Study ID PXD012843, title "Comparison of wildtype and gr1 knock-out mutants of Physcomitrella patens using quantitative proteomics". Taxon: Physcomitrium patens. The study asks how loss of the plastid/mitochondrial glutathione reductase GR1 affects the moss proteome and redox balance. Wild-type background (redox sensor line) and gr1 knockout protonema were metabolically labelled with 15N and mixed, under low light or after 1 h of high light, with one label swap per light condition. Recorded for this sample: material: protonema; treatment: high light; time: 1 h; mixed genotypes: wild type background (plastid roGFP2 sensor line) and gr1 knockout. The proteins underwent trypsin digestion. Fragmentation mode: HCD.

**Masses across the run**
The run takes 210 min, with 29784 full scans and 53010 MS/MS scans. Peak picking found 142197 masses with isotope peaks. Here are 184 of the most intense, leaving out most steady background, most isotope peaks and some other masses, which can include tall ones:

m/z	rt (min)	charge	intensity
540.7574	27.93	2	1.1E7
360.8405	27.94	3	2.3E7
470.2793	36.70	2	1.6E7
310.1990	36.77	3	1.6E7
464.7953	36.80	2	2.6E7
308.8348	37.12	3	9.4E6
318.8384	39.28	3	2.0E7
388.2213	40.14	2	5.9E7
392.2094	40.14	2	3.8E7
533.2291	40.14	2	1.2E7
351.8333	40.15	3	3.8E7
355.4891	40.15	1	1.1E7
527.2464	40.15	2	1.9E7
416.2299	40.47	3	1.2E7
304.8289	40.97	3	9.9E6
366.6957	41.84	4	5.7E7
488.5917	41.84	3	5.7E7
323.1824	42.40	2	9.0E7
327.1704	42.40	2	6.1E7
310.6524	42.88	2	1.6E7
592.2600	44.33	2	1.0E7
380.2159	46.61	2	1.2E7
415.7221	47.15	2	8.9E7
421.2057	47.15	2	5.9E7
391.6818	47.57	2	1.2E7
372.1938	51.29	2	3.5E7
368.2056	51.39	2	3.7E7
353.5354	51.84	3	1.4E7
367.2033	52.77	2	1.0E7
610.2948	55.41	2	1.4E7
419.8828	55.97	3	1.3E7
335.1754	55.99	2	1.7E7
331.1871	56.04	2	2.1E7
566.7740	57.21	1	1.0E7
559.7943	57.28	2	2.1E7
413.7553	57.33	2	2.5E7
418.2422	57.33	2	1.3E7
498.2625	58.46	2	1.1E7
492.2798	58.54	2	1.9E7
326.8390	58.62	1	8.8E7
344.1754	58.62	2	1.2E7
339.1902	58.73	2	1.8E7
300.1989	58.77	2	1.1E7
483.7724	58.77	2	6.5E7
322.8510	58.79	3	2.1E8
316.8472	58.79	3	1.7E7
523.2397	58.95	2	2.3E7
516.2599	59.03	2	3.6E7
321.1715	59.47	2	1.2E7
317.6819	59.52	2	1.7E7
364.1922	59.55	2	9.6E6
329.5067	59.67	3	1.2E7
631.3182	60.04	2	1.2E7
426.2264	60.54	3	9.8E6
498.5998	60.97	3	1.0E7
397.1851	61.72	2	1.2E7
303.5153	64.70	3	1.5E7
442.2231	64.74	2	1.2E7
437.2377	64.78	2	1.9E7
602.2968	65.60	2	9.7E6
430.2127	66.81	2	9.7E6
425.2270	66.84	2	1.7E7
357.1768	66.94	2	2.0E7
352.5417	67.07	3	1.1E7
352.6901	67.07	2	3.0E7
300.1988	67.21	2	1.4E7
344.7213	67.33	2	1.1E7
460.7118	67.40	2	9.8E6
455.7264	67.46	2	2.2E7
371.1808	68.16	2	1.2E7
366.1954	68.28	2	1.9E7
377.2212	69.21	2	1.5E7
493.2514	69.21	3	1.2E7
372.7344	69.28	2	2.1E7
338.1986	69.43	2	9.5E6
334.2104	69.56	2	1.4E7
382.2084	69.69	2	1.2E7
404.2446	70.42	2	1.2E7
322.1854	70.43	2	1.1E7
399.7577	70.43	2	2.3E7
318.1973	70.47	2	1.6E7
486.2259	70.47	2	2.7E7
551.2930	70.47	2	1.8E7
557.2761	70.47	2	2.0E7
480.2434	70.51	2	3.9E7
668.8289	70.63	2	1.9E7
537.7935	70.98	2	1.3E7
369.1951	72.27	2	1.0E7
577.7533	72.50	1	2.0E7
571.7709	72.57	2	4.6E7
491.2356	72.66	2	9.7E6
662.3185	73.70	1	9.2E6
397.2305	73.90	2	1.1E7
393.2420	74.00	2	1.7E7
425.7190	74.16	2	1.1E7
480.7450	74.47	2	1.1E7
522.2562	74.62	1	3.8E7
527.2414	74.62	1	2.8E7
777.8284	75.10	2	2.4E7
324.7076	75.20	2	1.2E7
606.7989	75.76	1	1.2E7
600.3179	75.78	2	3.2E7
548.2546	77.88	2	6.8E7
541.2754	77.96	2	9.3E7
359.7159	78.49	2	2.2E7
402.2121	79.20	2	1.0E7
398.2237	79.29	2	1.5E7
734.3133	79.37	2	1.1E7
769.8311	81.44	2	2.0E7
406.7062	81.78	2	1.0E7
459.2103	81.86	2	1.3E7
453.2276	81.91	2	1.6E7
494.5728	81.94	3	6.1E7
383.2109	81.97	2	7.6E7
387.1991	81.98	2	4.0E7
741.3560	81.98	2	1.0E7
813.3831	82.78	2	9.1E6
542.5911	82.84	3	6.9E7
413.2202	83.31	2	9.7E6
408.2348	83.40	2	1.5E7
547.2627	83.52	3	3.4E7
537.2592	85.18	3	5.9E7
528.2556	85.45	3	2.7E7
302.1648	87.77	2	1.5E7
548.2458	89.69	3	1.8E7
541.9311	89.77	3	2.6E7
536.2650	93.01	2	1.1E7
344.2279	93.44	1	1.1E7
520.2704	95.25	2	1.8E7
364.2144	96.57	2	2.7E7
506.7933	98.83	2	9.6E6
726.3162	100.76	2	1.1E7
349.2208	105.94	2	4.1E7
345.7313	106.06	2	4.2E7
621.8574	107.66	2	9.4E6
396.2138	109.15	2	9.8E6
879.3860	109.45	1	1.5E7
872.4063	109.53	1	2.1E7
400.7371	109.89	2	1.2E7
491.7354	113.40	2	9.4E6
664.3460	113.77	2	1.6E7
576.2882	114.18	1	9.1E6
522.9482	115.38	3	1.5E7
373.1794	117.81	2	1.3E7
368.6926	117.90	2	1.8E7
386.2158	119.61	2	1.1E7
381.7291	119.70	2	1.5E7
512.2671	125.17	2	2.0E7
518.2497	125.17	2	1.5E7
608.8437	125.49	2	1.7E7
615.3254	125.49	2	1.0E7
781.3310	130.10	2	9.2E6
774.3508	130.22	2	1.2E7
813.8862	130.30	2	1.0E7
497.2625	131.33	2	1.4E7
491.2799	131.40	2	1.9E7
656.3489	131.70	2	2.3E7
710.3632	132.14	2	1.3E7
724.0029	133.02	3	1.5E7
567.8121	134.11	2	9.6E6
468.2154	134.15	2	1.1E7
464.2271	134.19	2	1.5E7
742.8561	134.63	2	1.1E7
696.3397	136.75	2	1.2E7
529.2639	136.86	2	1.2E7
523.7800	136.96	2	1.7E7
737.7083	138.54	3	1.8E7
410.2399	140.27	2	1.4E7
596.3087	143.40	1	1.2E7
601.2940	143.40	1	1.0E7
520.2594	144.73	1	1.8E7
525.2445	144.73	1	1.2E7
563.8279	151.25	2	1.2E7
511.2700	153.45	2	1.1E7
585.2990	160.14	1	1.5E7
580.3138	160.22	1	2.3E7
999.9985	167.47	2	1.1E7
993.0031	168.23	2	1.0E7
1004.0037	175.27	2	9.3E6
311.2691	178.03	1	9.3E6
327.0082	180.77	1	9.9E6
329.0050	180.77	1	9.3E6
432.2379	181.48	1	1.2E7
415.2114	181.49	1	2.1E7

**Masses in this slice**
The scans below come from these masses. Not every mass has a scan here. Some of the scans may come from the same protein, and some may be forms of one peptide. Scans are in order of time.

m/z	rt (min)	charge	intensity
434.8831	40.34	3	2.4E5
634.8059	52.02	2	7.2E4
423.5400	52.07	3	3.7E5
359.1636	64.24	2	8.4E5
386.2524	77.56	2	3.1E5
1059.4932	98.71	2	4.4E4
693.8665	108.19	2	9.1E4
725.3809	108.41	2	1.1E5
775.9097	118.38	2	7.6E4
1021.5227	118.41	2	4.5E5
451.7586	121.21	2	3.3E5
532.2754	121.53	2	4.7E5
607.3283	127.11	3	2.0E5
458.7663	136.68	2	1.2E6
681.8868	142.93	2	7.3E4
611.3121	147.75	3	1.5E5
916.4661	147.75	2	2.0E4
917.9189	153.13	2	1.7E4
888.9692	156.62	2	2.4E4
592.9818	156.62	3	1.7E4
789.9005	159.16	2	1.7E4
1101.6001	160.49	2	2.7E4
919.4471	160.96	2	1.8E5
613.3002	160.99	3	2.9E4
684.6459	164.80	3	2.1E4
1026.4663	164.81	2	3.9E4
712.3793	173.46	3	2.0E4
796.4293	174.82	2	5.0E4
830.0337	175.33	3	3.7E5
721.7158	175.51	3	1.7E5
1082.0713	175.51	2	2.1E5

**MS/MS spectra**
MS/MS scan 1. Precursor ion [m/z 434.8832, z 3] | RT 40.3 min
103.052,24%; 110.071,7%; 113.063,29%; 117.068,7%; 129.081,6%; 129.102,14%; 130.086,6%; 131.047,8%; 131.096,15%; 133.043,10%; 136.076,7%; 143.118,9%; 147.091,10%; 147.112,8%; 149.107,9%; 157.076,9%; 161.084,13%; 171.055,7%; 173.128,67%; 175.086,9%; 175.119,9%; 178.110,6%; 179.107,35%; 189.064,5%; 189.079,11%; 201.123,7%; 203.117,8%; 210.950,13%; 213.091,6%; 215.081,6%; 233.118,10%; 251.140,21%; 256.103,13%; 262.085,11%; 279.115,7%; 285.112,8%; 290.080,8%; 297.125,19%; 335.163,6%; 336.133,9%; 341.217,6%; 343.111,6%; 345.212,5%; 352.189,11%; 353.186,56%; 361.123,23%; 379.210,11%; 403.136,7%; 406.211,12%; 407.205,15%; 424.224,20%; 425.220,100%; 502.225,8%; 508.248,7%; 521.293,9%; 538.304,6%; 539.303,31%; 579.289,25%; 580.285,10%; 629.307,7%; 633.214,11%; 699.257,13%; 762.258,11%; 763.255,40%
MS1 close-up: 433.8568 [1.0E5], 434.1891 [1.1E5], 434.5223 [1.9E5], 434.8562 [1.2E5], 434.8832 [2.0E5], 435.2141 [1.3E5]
Ions assigned: 147.112 (y1+), 345.212 (y3+), 629.307 (y5+), 508.248 (y9++), 201.123 (b2+), 129.102 (y1-H2O+), 130.086 (y1-NH3+), 173.128 (a2+), 110.071 (immonium H)
What it could be:
1. SISGTEVHM[Oxidation]PTK [toss-up]

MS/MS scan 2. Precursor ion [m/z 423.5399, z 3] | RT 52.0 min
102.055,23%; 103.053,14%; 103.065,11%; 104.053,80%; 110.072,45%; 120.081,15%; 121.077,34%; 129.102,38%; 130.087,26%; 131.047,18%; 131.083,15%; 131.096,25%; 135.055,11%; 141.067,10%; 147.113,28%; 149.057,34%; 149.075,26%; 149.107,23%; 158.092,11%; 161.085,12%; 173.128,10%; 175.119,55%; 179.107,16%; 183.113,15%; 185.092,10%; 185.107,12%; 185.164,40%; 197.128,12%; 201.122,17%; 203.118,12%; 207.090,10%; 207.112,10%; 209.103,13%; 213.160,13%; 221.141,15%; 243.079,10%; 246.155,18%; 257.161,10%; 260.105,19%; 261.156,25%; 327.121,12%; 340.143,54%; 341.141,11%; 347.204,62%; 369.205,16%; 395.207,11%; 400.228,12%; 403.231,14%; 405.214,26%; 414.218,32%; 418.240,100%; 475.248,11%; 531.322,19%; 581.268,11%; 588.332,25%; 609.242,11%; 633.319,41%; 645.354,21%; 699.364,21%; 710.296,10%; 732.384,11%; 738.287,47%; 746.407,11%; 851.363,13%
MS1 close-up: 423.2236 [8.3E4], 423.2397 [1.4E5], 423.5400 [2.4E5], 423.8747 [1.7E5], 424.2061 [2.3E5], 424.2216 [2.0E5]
Ions assigned: 175.119 (y1+), 246.155 (y2+), 347.204 (y3+), 418.240 (y4+), 531.322 (y5+), 340.143 (b3+), 609.242 (b6+), 738.287 (b7+), 851.363 (b8+), 158.092 (y1-NH3+), 400.228 (y4-H2O+), 257.161 (y5-H2O++), 710.296 (a7+), 102.055 (immonium E), 104.053 (immonium M), 110.072 (immonium H)
What it could be:
1. MAHPDGELATAR [near certain]

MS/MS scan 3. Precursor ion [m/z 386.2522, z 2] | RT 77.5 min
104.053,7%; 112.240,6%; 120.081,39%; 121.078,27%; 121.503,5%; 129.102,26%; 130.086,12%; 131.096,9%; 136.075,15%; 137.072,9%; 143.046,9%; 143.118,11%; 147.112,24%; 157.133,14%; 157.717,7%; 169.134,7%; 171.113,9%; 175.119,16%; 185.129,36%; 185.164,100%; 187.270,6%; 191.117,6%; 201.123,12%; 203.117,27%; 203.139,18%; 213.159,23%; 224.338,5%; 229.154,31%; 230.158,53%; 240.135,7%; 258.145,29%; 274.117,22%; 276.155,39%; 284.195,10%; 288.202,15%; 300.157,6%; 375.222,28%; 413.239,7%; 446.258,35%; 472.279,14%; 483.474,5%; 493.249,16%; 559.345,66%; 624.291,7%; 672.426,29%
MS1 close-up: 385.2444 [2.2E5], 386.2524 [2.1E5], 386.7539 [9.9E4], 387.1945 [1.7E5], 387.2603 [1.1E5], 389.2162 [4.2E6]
Ions assigned: 147.112 (y1+), 276.155 (y2+), 375.222 (y3+), 446.258 (y4+), 559.345 (y5+), 672.426 (y6+), 213.159 (b2+), 129.102 (y1-H2O+), 130.086 (y1-NH3+), 258.145 (y2-H2O+), 185.164 (a2+), 143.118 (int. AV-CO), 157.133 (int. IA-CO), 171.113 (int. AV), 185.129 (int. IA), 284.195 (int. IAV), 300.157 (int. AVE), 413.239 (int. IAVE)
What it could be:
1. VLIAVEK [very likely]
2. VLLAVEK [long shot]

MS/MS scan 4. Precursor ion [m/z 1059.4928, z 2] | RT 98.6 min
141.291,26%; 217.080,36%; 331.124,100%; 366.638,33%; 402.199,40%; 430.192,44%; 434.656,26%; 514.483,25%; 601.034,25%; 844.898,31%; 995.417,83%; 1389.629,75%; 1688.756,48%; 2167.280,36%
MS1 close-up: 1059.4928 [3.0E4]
Ions assigned: 1389.629 (y13+), 1688.756 (y16+), 844.898 (y16++), 217.080 (b2+), 331.124 (b3+), 430.192 (b4+), 402.199 (a4+)
What it could be:
1. SENVPTTPTPDAESETSKVE [toss-up]

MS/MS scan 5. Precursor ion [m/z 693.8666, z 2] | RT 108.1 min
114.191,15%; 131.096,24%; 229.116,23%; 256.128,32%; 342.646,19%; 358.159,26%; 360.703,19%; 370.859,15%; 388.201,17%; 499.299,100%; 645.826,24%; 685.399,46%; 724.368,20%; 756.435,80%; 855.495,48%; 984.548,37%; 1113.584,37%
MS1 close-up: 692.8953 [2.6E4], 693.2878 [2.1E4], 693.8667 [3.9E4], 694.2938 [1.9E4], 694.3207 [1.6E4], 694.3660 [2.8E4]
Ions assigned: 499.299 (y5+), 685.399 (y7+), 756.435 (y8+), 984.548 (y10+), 1113.584 (y11+), 256.128 (b3-H2O+), 229.116 (int. VE), 358.159 (int. VEE)
What it could be:
1. SSVEEVASVGPGIR [very likely]

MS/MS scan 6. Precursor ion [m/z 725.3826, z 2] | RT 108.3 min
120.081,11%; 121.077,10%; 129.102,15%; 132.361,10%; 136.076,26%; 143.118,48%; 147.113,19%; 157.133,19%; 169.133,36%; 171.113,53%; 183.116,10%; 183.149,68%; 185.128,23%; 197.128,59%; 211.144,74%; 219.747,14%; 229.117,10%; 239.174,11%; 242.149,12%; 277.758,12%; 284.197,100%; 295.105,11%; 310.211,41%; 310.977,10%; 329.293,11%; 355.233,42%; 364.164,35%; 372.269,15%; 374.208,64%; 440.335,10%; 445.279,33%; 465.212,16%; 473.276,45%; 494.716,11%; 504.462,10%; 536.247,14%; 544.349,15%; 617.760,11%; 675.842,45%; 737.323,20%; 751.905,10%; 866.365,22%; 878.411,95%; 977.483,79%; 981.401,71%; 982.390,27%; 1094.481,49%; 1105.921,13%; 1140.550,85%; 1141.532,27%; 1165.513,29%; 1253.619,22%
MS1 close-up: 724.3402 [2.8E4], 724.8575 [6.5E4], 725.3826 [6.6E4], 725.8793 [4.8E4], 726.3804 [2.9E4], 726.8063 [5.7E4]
Ions assigned: 147.113 (y1+), 878.411 (y8+), 977.483 (y9+), 1140.550 (y10+), 1253.619 (y11+), 675.842 (y12++), 197.128 (b2+), 310.211 (b3+), 473.276 (b4+), 129.102 (y1-H2O+), 169.133 (a2+), 445.279 (a4+), 374.208 (int. PLY), 136.076 (immonium Y)
What it could be:
1. VPLYVGSTEEVEK [very likely]
Further peaks fit a co-eluting peptide: GILAIDESNATC[Carbamidomethyl]GK, 2+, precursor 724.86. Ions: 171.113 (b2+), 284.197 (b3+), 355.233 (b4+), 364.164 (y3+), 465.212 (y4+), 536.247 (y5+), 737.323 (y7+), 866.365 (y8+), 1094.481 (y10+), 1165.513 (y11+)

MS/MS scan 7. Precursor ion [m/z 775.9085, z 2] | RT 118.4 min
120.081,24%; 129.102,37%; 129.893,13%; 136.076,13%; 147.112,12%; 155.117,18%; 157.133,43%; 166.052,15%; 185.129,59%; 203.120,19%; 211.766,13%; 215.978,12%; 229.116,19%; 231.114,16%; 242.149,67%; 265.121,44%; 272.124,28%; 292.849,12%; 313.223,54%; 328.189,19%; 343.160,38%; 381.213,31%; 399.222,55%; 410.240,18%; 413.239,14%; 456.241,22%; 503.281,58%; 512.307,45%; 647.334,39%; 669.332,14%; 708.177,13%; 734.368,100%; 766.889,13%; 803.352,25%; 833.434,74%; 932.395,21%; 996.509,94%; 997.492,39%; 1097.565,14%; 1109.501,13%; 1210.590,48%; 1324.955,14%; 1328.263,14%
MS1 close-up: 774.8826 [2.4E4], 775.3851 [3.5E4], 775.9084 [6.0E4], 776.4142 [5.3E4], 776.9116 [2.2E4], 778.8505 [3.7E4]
Ions assigned: 147.112 (y1+), 503.281 (y5+), 647.334 (y7+), 734.368 (y8+), 833.434 (y9+), 996.509 (y10+), 1210.590 (y12+), 185.129 (b2+), 242.149 (b3+), 456.241 (b5+), 129.102 (y1-H2O+), 157.133 (a2+), 272.124 (int. GVD), 343.160 (int. AGVD), 136.076 (immonium Y)
What it could be:
1. LAGVDVYVSGSPTASK [near certain]

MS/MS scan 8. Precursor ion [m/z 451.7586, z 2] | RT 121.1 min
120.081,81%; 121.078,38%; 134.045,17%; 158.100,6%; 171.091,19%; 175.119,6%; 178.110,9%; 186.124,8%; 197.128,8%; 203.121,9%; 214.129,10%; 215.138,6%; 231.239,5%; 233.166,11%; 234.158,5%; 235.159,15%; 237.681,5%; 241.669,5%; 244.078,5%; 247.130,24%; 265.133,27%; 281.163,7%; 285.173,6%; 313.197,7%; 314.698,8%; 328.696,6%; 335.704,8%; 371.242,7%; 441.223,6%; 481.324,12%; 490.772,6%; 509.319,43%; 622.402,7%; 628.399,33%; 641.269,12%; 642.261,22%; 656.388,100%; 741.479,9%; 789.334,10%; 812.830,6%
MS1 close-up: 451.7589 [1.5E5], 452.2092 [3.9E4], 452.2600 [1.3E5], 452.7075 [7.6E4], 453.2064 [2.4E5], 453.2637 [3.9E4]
Ions assigned: 134.045 (y1+), 247.130 (y2+), 214.129 (b2+), 313.197 (b3+), 509.319 (b5+), 656.388 (b6+), 328.696 (b6++), 481.324 (a5+), 197.128 (int. VP), 120.081 (immonium F)
What it could be:
1. GRVPVFLD [very likely]

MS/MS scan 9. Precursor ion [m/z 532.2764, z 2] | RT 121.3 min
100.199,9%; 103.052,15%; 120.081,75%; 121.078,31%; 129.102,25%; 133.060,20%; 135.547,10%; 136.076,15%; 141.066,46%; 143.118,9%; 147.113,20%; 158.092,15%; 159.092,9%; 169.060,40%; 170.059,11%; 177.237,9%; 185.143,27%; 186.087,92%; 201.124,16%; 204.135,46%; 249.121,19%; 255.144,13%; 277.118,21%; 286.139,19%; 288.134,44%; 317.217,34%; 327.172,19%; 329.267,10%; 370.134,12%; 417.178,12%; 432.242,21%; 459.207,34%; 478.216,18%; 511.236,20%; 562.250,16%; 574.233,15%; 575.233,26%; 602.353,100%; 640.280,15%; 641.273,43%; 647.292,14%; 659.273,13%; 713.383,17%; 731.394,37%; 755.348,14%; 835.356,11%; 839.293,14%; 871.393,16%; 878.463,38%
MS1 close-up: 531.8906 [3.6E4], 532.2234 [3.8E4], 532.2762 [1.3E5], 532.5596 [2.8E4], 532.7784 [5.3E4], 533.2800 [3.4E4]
Ions assigned: 147.113 (y1+), 204.135 (y2+), 317.217 (y3+), 432.242 (y4+), 602.353 (y6+), 731.394 (y7+), 878.463 (y8+), 186.087 (b2+), 129.102 (y1-H2O+), 713.383 (y7-H2O+), 169.060 (b2-NH3+), 158.092 (a2+), 277.118 (int. FE), 286.139 (int. GLD), 120.081 (immonium F)
What it could be:
1. ANFEGLDLGK [near certain]

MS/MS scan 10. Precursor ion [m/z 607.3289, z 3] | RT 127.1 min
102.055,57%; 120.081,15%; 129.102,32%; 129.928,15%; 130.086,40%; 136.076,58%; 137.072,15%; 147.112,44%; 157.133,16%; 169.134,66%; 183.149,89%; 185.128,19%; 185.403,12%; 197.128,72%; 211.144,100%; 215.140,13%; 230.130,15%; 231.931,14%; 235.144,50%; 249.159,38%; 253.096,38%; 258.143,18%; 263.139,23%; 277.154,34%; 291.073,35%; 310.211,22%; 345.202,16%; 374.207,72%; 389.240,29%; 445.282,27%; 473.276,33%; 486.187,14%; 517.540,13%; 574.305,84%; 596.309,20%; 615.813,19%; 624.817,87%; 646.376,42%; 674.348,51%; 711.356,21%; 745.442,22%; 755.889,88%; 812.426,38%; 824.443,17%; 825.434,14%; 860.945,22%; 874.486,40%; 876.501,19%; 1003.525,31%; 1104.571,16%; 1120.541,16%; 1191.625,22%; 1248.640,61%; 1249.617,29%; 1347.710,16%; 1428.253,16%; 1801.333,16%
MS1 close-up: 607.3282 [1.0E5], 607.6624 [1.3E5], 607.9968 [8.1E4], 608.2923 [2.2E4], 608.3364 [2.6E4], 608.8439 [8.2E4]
Against scan 6, the neutral mass is about 370.21 Da heavier. Recurring here: scan 6's b2+, b3+, b4+ and y1+. Moved by the same mass, divided by the ion's charge: scan 6's y8+ to 1248.640 (y11+ here), y9+ to 1347.710 (y12+ here), y12++ to 860.945 (y15++ here).
Ions assigned: 147.112 (y1+), 389.240 (y3+), 646.376 (y5+), 745.442 (y6+), 874.486 (y7+), 1003.525 (y8+), 1104.571 (y9+), 1191.625 (y10+), 596.309 (y10++), 1248.640 (y11+), 624.817 (y11++), 1347.710 (y12+), 674.348 (y12++), 755.889 (y13++), 812.426 (y14++), 860.945 (y15++), 574.305 (y15+++), 197.128 (b2+), 310.211 (b3+), 473.276 (b4+), 129.102 (y1-H2O+), 130.086 (y1-NH3+), 258.143 (y2-H2O+), 615.813 (y11-H2O++), 169.134 (a2+), 445.282 (a4+), 183.149 (int. PL-CO), 211.144 (int. PL), 235.144 (int. YV-CO), 249.159 (int. LY-CO), 263.139 (int. YV), 277.154 (int. LY), 374.207 (int. PLY), 102.055 (immonium E), 136.076 (immonium Y)
What it could be:
1. VPLYVGSTEEVEKLEK [near certain]

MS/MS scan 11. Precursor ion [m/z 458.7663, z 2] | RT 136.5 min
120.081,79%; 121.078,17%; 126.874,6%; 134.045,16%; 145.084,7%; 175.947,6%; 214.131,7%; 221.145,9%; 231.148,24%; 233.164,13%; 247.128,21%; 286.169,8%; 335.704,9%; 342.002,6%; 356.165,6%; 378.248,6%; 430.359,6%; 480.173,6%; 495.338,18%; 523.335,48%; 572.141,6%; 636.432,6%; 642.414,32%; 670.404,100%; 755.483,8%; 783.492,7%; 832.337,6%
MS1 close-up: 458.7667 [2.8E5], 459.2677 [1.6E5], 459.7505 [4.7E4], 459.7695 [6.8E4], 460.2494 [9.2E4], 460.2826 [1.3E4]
Ions assigned: 134.045 (y1+), 247.128 (y2+), 214.131 (b2+), 523.335 (b5+), 670.404 (b6+), 335.704 (b6++), 783.492 (b7+), 495.338 (a5+), 642.414 (a6+), 120.081 (immonium F)
What it could be:
1. GRLPVFLD [very likely]

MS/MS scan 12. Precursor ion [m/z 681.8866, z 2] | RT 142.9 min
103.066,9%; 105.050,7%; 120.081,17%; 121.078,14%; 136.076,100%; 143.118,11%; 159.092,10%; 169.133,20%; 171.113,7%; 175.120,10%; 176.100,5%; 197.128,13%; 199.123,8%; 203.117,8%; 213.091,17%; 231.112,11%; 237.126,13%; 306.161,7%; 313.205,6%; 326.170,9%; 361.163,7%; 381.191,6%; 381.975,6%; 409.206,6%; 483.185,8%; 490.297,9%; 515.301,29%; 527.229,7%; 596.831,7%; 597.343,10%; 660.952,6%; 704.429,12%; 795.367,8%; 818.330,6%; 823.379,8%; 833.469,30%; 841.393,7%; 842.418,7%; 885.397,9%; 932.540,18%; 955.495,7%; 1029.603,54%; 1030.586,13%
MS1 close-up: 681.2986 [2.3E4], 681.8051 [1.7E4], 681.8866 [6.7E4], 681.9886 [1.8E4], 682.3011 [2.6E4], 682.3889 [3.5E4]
Ions assigned: 175.120 (y1+), 490.297 (y4+), 704.429 (y6+), 833.469 (y7+), 932.540 (y8+), 515.301 (y9++), 596.831 (y10++), 171.113 (b2+), 143.118 (a2+), 169.133 (int. PV-CO), 197.128 (int. PV), 326.170 (int. PVE), 136.076 (immonium Y)
What it could be:
1. GLYPVETITTIR [near certain]

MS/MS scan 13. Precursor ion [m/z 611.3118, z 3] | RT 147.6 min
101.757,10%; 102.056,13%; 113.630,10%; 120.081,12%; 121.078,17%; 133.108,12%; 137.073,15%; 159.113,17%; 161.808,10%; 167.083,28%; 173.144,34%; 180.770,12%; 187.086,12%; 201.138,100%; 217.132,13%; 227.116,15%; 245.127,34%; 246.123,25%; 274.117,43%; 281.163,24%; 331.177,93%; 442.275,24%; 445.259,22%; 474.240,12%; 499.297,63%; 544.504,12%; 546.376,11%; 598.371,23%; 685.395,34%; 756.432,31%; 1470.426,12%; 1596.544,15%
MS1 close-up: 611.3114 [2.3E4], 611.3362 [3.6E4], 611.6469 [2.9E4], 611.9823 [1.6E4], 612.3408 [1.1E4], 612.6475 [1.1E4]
Compared with scan 5, the neutral mass is about 445.19 Da heavier. Recurring here: scan 5's y5+, y7+ and y8+.
Ions assigned: 442.275 (y4+), 499.297 (y5+), 685.395 (y7+), 756.432 (y8+), 274.117 (b2+), 246.123 (a2+), 102.056 (immonium E)
What it could be:
1. SWATSSVEEVASVGPGIR [very likely]

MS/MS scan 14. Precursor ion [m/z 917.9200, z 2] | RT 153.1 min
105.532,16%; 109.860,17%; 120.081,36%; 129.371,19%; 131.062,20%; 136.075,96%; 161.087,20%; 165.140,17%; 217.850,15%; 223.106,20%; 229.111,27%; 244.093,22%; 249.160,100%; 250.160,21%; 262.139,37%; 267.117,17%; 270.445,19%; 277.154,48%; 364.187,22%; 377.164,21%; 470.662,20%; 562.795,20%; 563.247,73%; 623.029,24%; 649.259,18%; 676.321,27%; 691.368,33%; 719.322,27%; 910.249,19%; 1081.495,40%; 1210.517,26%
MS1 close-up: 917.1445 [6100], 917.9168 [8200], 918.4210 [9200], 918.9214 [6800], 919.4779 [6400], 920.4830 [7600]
Ions assigned: 262.139 (y2+), 377.164 (y3+), 563.247 (y4+), 676.321 (y5+), 1081.495 (y9+), 277.154 (b2+), 364.187 (b3+), 249.160 (a2+), 244.093 (int. NE), 120.081 (immonium F), 136.075 (immonium Y)
What it could be:
1. IYSFNEGNYALWDDK [near certain]

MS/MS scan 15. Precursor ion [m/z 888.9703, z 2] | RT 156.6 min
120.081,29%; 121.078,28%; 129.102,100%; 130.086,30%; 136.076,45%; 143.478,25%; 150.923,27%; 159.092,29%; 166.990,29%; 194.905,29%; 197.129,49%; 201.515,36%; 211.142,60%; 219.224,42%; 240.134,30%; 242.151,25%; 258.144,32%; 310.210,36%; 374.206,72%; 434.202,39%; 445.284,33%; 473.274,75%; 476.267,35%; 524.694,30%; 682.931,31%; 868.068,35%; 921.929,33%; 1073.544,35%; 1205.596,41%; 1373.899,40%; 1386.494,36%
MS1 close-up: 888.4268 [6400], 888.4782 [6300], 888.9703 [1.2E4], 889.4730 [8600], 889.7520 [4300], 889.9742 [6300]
Ions assigned: 476.267 (y4+), 1205.596 (y11+), 197.129 (b2+), 310.210 (b3+), 473.274 (b4+), 1073.544 (b10+), 374.206 (int. PLY), 136.076 (immonium Y)
What it could be:
1. VPLYVGSVEEVEKLES [very likely]

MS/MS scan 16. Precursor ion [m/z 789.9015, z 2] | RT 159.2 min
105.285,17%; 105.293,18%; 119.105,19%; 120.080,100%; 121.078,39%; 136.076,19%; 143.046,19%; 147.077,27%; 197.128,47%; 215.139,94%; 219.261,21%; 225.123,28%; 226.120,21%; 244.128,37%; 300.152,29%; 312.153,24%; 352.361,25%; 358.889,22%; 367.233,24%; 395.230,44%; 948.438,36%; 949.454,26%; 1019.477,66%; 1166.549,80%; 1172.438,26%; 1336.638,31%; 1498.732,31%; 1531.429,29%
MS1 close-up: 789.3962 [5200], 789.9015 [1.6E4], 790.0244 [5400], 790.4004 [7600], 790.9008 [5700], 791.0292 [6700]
Ions assigned: 948.438 (y8+), 1019.477 (y9+), 1166.549 (y10+), 1336.638 (y12+), 300.152 (b3+), 225.123 (b2-H2O+), 395.230 (b4-H2O+), 215.139 (a2+), 120.080 (immonium F)
What it could be:
1. EIGLFAEDEDLSLK [very likely]

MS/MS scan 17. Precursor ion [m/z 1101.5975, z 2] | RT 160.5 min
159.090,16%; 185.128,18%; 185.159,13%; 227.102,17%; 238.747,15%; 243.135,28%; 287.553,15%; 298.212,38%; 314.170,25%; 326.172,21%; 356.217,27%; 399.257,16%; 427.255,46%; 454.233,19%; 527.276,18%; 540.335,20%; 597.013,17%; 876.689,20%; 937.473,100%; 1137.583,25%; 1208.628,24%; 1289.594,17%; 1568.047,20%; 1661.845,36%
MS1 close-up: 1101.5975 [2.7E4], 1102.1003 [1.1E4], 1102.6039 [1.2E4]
Ions assigned: 527.276 (y5+), 937.473 (y9+), 1137.583 (y11+), 1208.628 (y12+), 1661.845 (y16+), 185.128 (b2+), 298.212 (b3+), 427.255 (b4+), 540.335 (b5+), 399.257 (a4+), 227.102 (int. PE), 243.135 (int. LE), 326.172 (int. PEV), 356.217 (int. LLE)
What it could be:
1. ALLELPEVQASLPANQPDAPK as its M+1 isotope [very likely]

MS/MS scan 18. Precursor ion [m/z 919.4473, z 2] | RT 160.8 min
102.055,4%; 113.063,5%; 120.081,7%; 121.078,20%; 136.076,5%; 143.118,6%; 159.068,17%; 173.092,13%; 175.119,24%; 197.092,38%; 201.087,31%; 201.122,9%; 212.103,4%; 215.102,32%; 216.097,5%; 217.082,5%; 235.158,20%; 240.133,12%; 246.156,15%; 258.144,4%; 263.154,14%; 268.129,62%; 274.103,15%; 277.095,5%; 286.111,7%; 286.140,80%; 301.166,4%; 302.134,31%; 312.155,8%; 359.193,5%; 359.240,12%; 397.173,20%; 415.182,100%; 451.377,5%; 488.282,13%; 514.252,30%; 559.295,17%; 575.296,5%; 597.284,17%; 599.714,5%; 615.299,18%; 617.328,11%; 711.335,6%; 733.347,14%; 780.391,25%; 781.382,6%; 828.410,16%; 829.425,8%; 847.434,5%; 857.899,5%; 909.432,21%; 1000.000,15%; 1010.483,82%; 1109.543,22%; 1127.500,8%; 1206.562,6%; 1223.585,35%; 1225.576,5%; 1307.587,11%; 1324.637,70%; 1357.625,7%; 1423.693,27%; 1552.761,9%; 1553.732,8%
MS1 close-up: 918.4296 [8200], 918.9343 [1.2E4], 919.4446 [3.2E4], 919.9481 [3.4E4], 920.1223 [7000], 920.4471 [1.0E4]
Ions assigned: 175.119 (y1+), 246.156 (y2+), 359.240 (y3+), 488.282 (y4+), 617.328 (y5+), 780.391 (y6+), 909.432 (y7+), 1010.483 (y8+), 1109.543 (y9+), 1223.585 (y10+), 1324.637 (y11+), 1423.693 (y12+), 1552.761 (y13+), 215.102 (b2+), 286.140 (b3+), 415.182 (b4+), 514.252 (b5+), 615.299 (b6+), 828.410 (b8+), 1206.562 (y10-NH3+), 197.092 (b2-H2O+), 268.129 (b3-H2O+), 397.173 (b4-H2O+), 597.284 (b6-H2O+), 711.335 (b7-H2O+), 258.144 (a3+), 173.092 (int. TA), 201.087 (int. AE), 201.122 (int. VT), 216.097 (int. TN), 302.134 (int. TAE), 102.055 (immonium E), 136.076 (immonium Y)
What it could be:
1. [Acetyl]-ATAEVTNVTEYEELAR [near certain]

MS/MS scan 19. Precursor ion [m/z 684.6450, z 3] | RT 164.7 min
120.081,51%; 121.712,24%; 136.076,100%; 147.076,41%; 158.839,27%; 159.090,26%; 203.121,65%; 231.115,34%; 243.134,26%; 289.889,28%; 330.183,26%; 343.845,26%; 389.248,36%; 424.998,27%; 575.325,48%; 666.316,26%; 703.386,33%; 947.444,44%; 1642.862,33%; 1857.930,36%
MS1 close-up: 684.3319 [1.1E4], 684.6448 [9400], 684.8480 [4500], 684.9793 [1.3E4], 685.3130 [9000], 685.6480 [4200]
Ions assigned: 389.248 (y3+), 575.325 (y4+), 703.386 (y5+), 947.444 (y7+), 231.115 (b2+), 203.121 (a2+), 120.081 (immonium F), 136.076 (immonium Y), 159.090 (immonium W)
What it could be:
1. MVFDYYASGAEDQWTLR [very likely]

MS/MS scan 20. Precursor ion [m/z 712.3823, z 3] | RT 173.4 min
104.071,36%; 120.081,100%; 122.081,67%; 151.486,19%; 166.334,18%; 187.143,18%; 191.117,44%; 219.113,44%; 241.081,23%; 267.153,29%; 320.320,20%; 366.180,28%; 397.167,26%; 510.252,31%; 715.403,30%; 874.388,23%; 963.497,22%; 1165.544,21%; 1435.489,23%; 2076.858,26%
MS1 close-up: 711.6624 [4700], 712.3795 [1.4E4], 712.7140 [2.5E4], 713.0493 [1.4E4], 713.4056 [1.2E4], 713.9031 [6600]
Ions assigned: none made
What it could be: not identified

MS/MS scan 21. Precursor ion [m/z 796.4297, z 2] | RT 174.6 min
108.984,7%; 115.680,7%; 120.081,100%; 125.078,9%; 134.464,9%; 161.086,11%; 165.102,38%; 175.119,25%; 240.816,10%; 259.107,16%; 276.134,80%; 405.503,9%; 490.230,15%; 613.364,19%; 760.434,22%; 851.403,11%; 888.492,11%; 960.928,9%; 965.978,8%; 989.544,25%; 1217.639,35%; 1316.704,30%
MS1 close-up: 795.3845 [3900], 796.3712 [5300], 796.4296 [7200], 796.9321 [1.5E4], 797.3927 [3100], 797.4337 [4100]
Ions assigned: 175.119 (y1+), 613.364 (y5+), 760.434 (y6+), 888.492 (y7+), 989.544 (y8+), 1217.639 (y10+), 1316.704 (y11+), 276.134 (b2+), 490.230 (b4+), 259.107 (b2-NH3+), 120.081 (immonium F)
What it could be:
1. FQVDLTQFPIIDR [near certain]

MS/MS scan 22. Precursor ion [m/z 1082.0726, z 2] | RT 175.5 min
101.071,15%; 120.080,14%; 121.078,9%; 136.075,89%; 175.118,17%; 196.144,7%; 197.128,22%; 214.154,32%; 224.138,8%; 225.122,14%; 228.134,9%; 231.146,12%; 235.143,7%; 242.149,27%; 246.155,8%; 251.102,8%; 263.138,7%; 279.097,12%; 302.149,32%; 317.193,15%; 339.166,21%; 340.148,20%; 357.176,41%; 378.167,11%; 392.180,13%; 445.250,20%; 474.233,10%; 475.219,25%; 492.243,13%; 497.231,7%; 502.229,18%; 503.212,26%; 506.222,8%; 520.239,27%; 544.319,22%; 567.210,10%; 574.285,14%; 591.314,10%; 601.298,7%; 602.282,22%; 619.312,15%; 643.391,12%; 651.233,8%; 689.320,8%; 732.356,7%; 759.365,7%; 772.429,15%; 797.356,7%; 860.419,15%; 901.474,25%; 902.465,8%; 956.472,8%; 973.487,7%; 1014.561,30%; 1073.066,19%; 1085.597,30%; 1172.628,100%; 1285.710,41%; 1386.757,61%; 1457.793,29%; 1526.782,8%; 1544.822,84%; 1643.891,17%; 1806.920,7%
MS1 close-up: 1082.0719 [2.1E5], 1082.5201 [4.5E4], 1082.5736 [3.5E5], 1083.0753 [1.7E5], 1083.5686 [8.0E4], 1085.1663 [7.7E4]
Ions assigned: 175.118 (y1+), 246.155 (y2+), 317.193 (y3+), 445.250 (y4+), 544.319 (y5+), 643.391 (y6+), 772.429 (y7+), 901.474 (y8+), 1014.561 (y9+), 1085.597 (y10+), 1172.628 (y11+), 1285.710 (y12+), 1386.757 (y13+), 1457.793 (y14+), 1544.822 (y15+), 1643.891 (y16+), 242.149 (b2+), 357.176 (b3+), 520.239 (b4+), 619.312 (b5+), 224.138 (b2-H2O+), 225.122 (b2-NH3+), 339.166 (b3-H2O+), 340.148 (b3-NH3+), 502.229 (b4-H2O+), 503.212 (b4-NH3+), 601.298 (b5-H2O+), 602.282 (b5-NH3+), 689.320 (b6-NH3+), 759.365 (b7-H2O+), 860.419 (b8-H2O+), 973.487 (b9-H2O+), 101.071 (a1+), 214.154 (a2+), 492.243 (a4+), 591.314 (a5+), 1073.066 (parent-H2O++), 228.134 (int. VQ), 235.143 (int. YV-CO), 251.102 (int. DY-CO), 263.138 (int. YV), 279.097 (int. DY), 378.167 (int. DYV), 392.180 (int. LDY), 136.075 (immonium Y)
What it could be:
1. QLDYVSATISALEEVVQAAR [near certain]

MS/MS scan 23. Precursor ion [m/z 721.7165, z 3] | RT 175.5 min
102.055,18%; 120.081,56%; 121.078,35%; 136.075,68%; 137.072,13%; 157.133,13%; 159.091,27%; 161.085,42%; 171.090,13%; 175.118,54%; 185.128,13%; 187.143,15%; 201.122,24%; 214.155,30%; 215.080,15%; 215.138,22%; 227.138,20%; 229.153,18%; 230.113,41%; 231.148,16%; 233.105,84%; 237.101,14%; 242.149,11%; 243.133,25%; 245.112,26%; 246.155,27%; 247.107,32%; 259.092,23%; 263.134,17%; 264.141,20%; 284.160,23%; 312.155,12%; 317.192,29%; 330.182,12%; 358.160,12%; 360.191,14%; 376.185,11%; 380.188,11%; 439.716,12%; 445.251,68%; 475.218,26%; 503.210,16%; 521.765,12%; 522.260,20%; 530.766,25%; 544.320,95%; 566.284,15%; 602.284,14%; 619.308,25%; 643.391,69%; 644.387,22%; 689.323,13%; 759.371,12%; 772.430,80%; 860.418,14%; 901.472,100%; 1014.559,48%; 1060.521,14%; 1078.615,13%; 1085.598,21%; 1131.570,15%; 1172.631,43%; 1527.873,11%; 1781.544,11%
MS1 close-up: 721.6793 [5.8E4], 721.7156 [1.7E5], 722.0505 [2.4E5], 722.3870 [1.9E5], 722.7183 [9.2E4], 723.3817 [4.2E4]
The same neutral mass as scan 22, at another charge and at about the same time. The peaks in common include scan 22's y4+, y5+, y6+, y7+, y8+, y9+, y10+ and y11+.
Ions assigned: 175.118 (y1+), 246.155 (y2+), 317.192 (y3+), 445.251 (y4+), 544.320 (y5+), 643.391 (y6+), 772.430 (y7+), 901.472 (y8+), 1014.559 (y9+), 1085.598 (y10+), 1172.631 (y11+), 242.149 (b2+), 619.308 (b5+), 503.210 (b4-NH3+), 602.284 (b5-NH3+), 759.371 (b7-H2O+), 860.418 (b8-H2O+), 1060.521 (b10-H2O+), 1131.570 (b11-H2O+), 214.155 (a2+), 157.133 (int. AL-CO), 185.128 (int. AL), 187.143 (int. TI-CO), 201.122 (int. IS), 215.138 (int. TI), 243.133 (int. LE), 259.092 (int. EE), 358.160 (int. EEV), 102.055 (immonium E), 136.075 (immonium Y)
What it could be:
1. QLDYVSATISALEEVVQAAR [near certain]

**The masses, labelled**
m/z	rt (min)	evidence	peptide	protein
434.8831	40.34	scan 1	SISGTEVHM[Oxidation]PTK (uncertain)	dihydrolipoyllysine-residue succinyltransferase (A9T2C3), if the peptide is right
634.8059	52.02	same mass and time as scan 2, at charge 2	MAHPDGELATAR	a variant or close relative of (S)-2-hydroxy-acid oxidase (A9SRU3)
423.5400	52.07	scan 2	MAHPDGELATAR	a variant or close relative of (S)-2-hydroxy-acid oxidase (A9SRU3)
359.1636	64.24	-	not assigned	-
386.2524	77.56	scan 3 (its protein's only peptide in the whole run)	VLIAVEK	Band 7 domain-containing protein (A0A7I4D4P1) (rests on one peptide)
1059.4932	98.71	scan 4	SENVPTTPTPDAESETSKVE (uncertain)	Cytochrome b5 heme-binding domain-containing protein (A0A7I4FCB3), if the peptide is right
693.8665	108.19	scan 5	SSVEEVASVGPGIR	(S)-2-hydroxy-acid oxidase (A9SRU3)
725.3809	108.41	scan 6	VPLYVGSTEEVEK	a variant or close relative of fructose-bisphosphatase (A9RP60)
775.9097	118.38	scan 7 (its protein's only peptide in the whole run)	LAGVDVYVSGSPTASK	Dienelactone hydrolase domain-containing protein (A0A2K1IWC1) (rests on one peptide)
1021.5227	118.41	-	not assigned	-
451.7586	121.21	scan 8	GRVPVFLD	a variant or close relative of (S)-2-hydroxy-acid oxidase (A9SRU3)
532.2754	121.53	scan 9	ANFEGLDLGK	(S)-2-hydroxy-acid oxidase (A9SRU3)
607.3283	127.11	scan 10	VPLYVGSTEEVEKLEK	a variant or close relative of fructose-bisphosphatase (A9RP60)
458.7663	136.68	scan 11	GRLPVFLD	(S)-2-hydroxy-acid oxidase (A9SRU3)
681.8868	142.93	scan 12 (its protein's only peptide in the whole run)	GLYPVETITTIR	Pyruvate kinase (A9RJ92) (rests on one peptide)
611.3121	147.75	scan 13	SWATSSVEEVASVGPGIR	(S)-2-hydroxy-acid oxidase (A9SRU3)
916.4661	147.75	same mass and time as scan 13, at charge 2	SWATSSVEEVASVGPGIR	(S)-2-hydroxy-acid oxidase (A9SRU3)
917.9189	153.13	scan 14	IYSFNEGNYALWDDK	a variant or close relative of fructose-bisphosphatase (A9RP60)
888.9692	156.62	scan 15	VPLYVGSVEEVEKLES	fructose-bisphosphatase (A9RP60)
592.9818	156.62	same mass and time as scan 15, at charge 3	VPLYVGSVEEVEKLES	fructose-bisphosphatase (A9RP60)
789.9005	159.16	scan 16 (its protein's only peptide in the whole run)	EIGLFAEDEDLSLK	P-type Ca(2+) transporter (A0A2K1L7J6) (rests on one peptide)
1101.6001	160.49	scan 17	ALLELPEVQASLPANQPDAPK as its M+1 isotope	GSTZ1
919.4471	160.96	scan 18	[Acetyl]-ATAEVTNVTEYEELAR	a variant or close relative of (S)-2-hydroxy-acid oxidase (A9SRU3)
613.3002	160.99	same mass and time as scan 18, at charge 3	[Acetyl]-ATAEVTNVTEYEELAR	a variant or close relative of (S)-2-hydroxy-acid oxidase (A9SRU3)
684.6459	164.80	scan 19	MVFDYYASGAEDQWTLR	a variant or close relative of (S)-2-hydroxy-acid oxidase (A9SRU3)
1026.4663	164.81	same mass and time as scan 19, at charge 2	MVFDYYASGAEDQWTLR	a variant or close relative of (S)-2-hydroxy-acid oxidase (A9SRU3)
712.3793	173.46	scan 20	not assigned	-
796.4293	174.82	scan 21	FQVDLTQFPIIDR	GSTZ1
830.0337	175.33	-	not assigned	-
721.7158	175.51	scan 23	QLDYVSATISALEEVVQAAR	(S)-2-hydroxy-acid oxidase (A9SRU3)
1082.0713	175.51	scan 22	QLDYVSATISALEEVVQAAR	(S)-2-hydroxy-acid oxidase (A9SRU3)

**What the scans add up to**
- Scans 2, 5, 8, 9, 11, 13, 18, 19, 22 and 23: 9 peptides of (S)-2-hydroxy-acid oxidase (LOC112296042, A9SRU3) or of its close relatives.
- Scans 6, 10, 14 and 15: 4 peptides of fructose-bisphosphatase (LOC112272655, A9RP60) or of its close relatives.
- Scans 17 and 21: 2 peptides of Glutathione S-transferase zeta 1 (GSTZ1, A9TX47). These scans cover residues 189-201 and 205-225 of its 225 residues.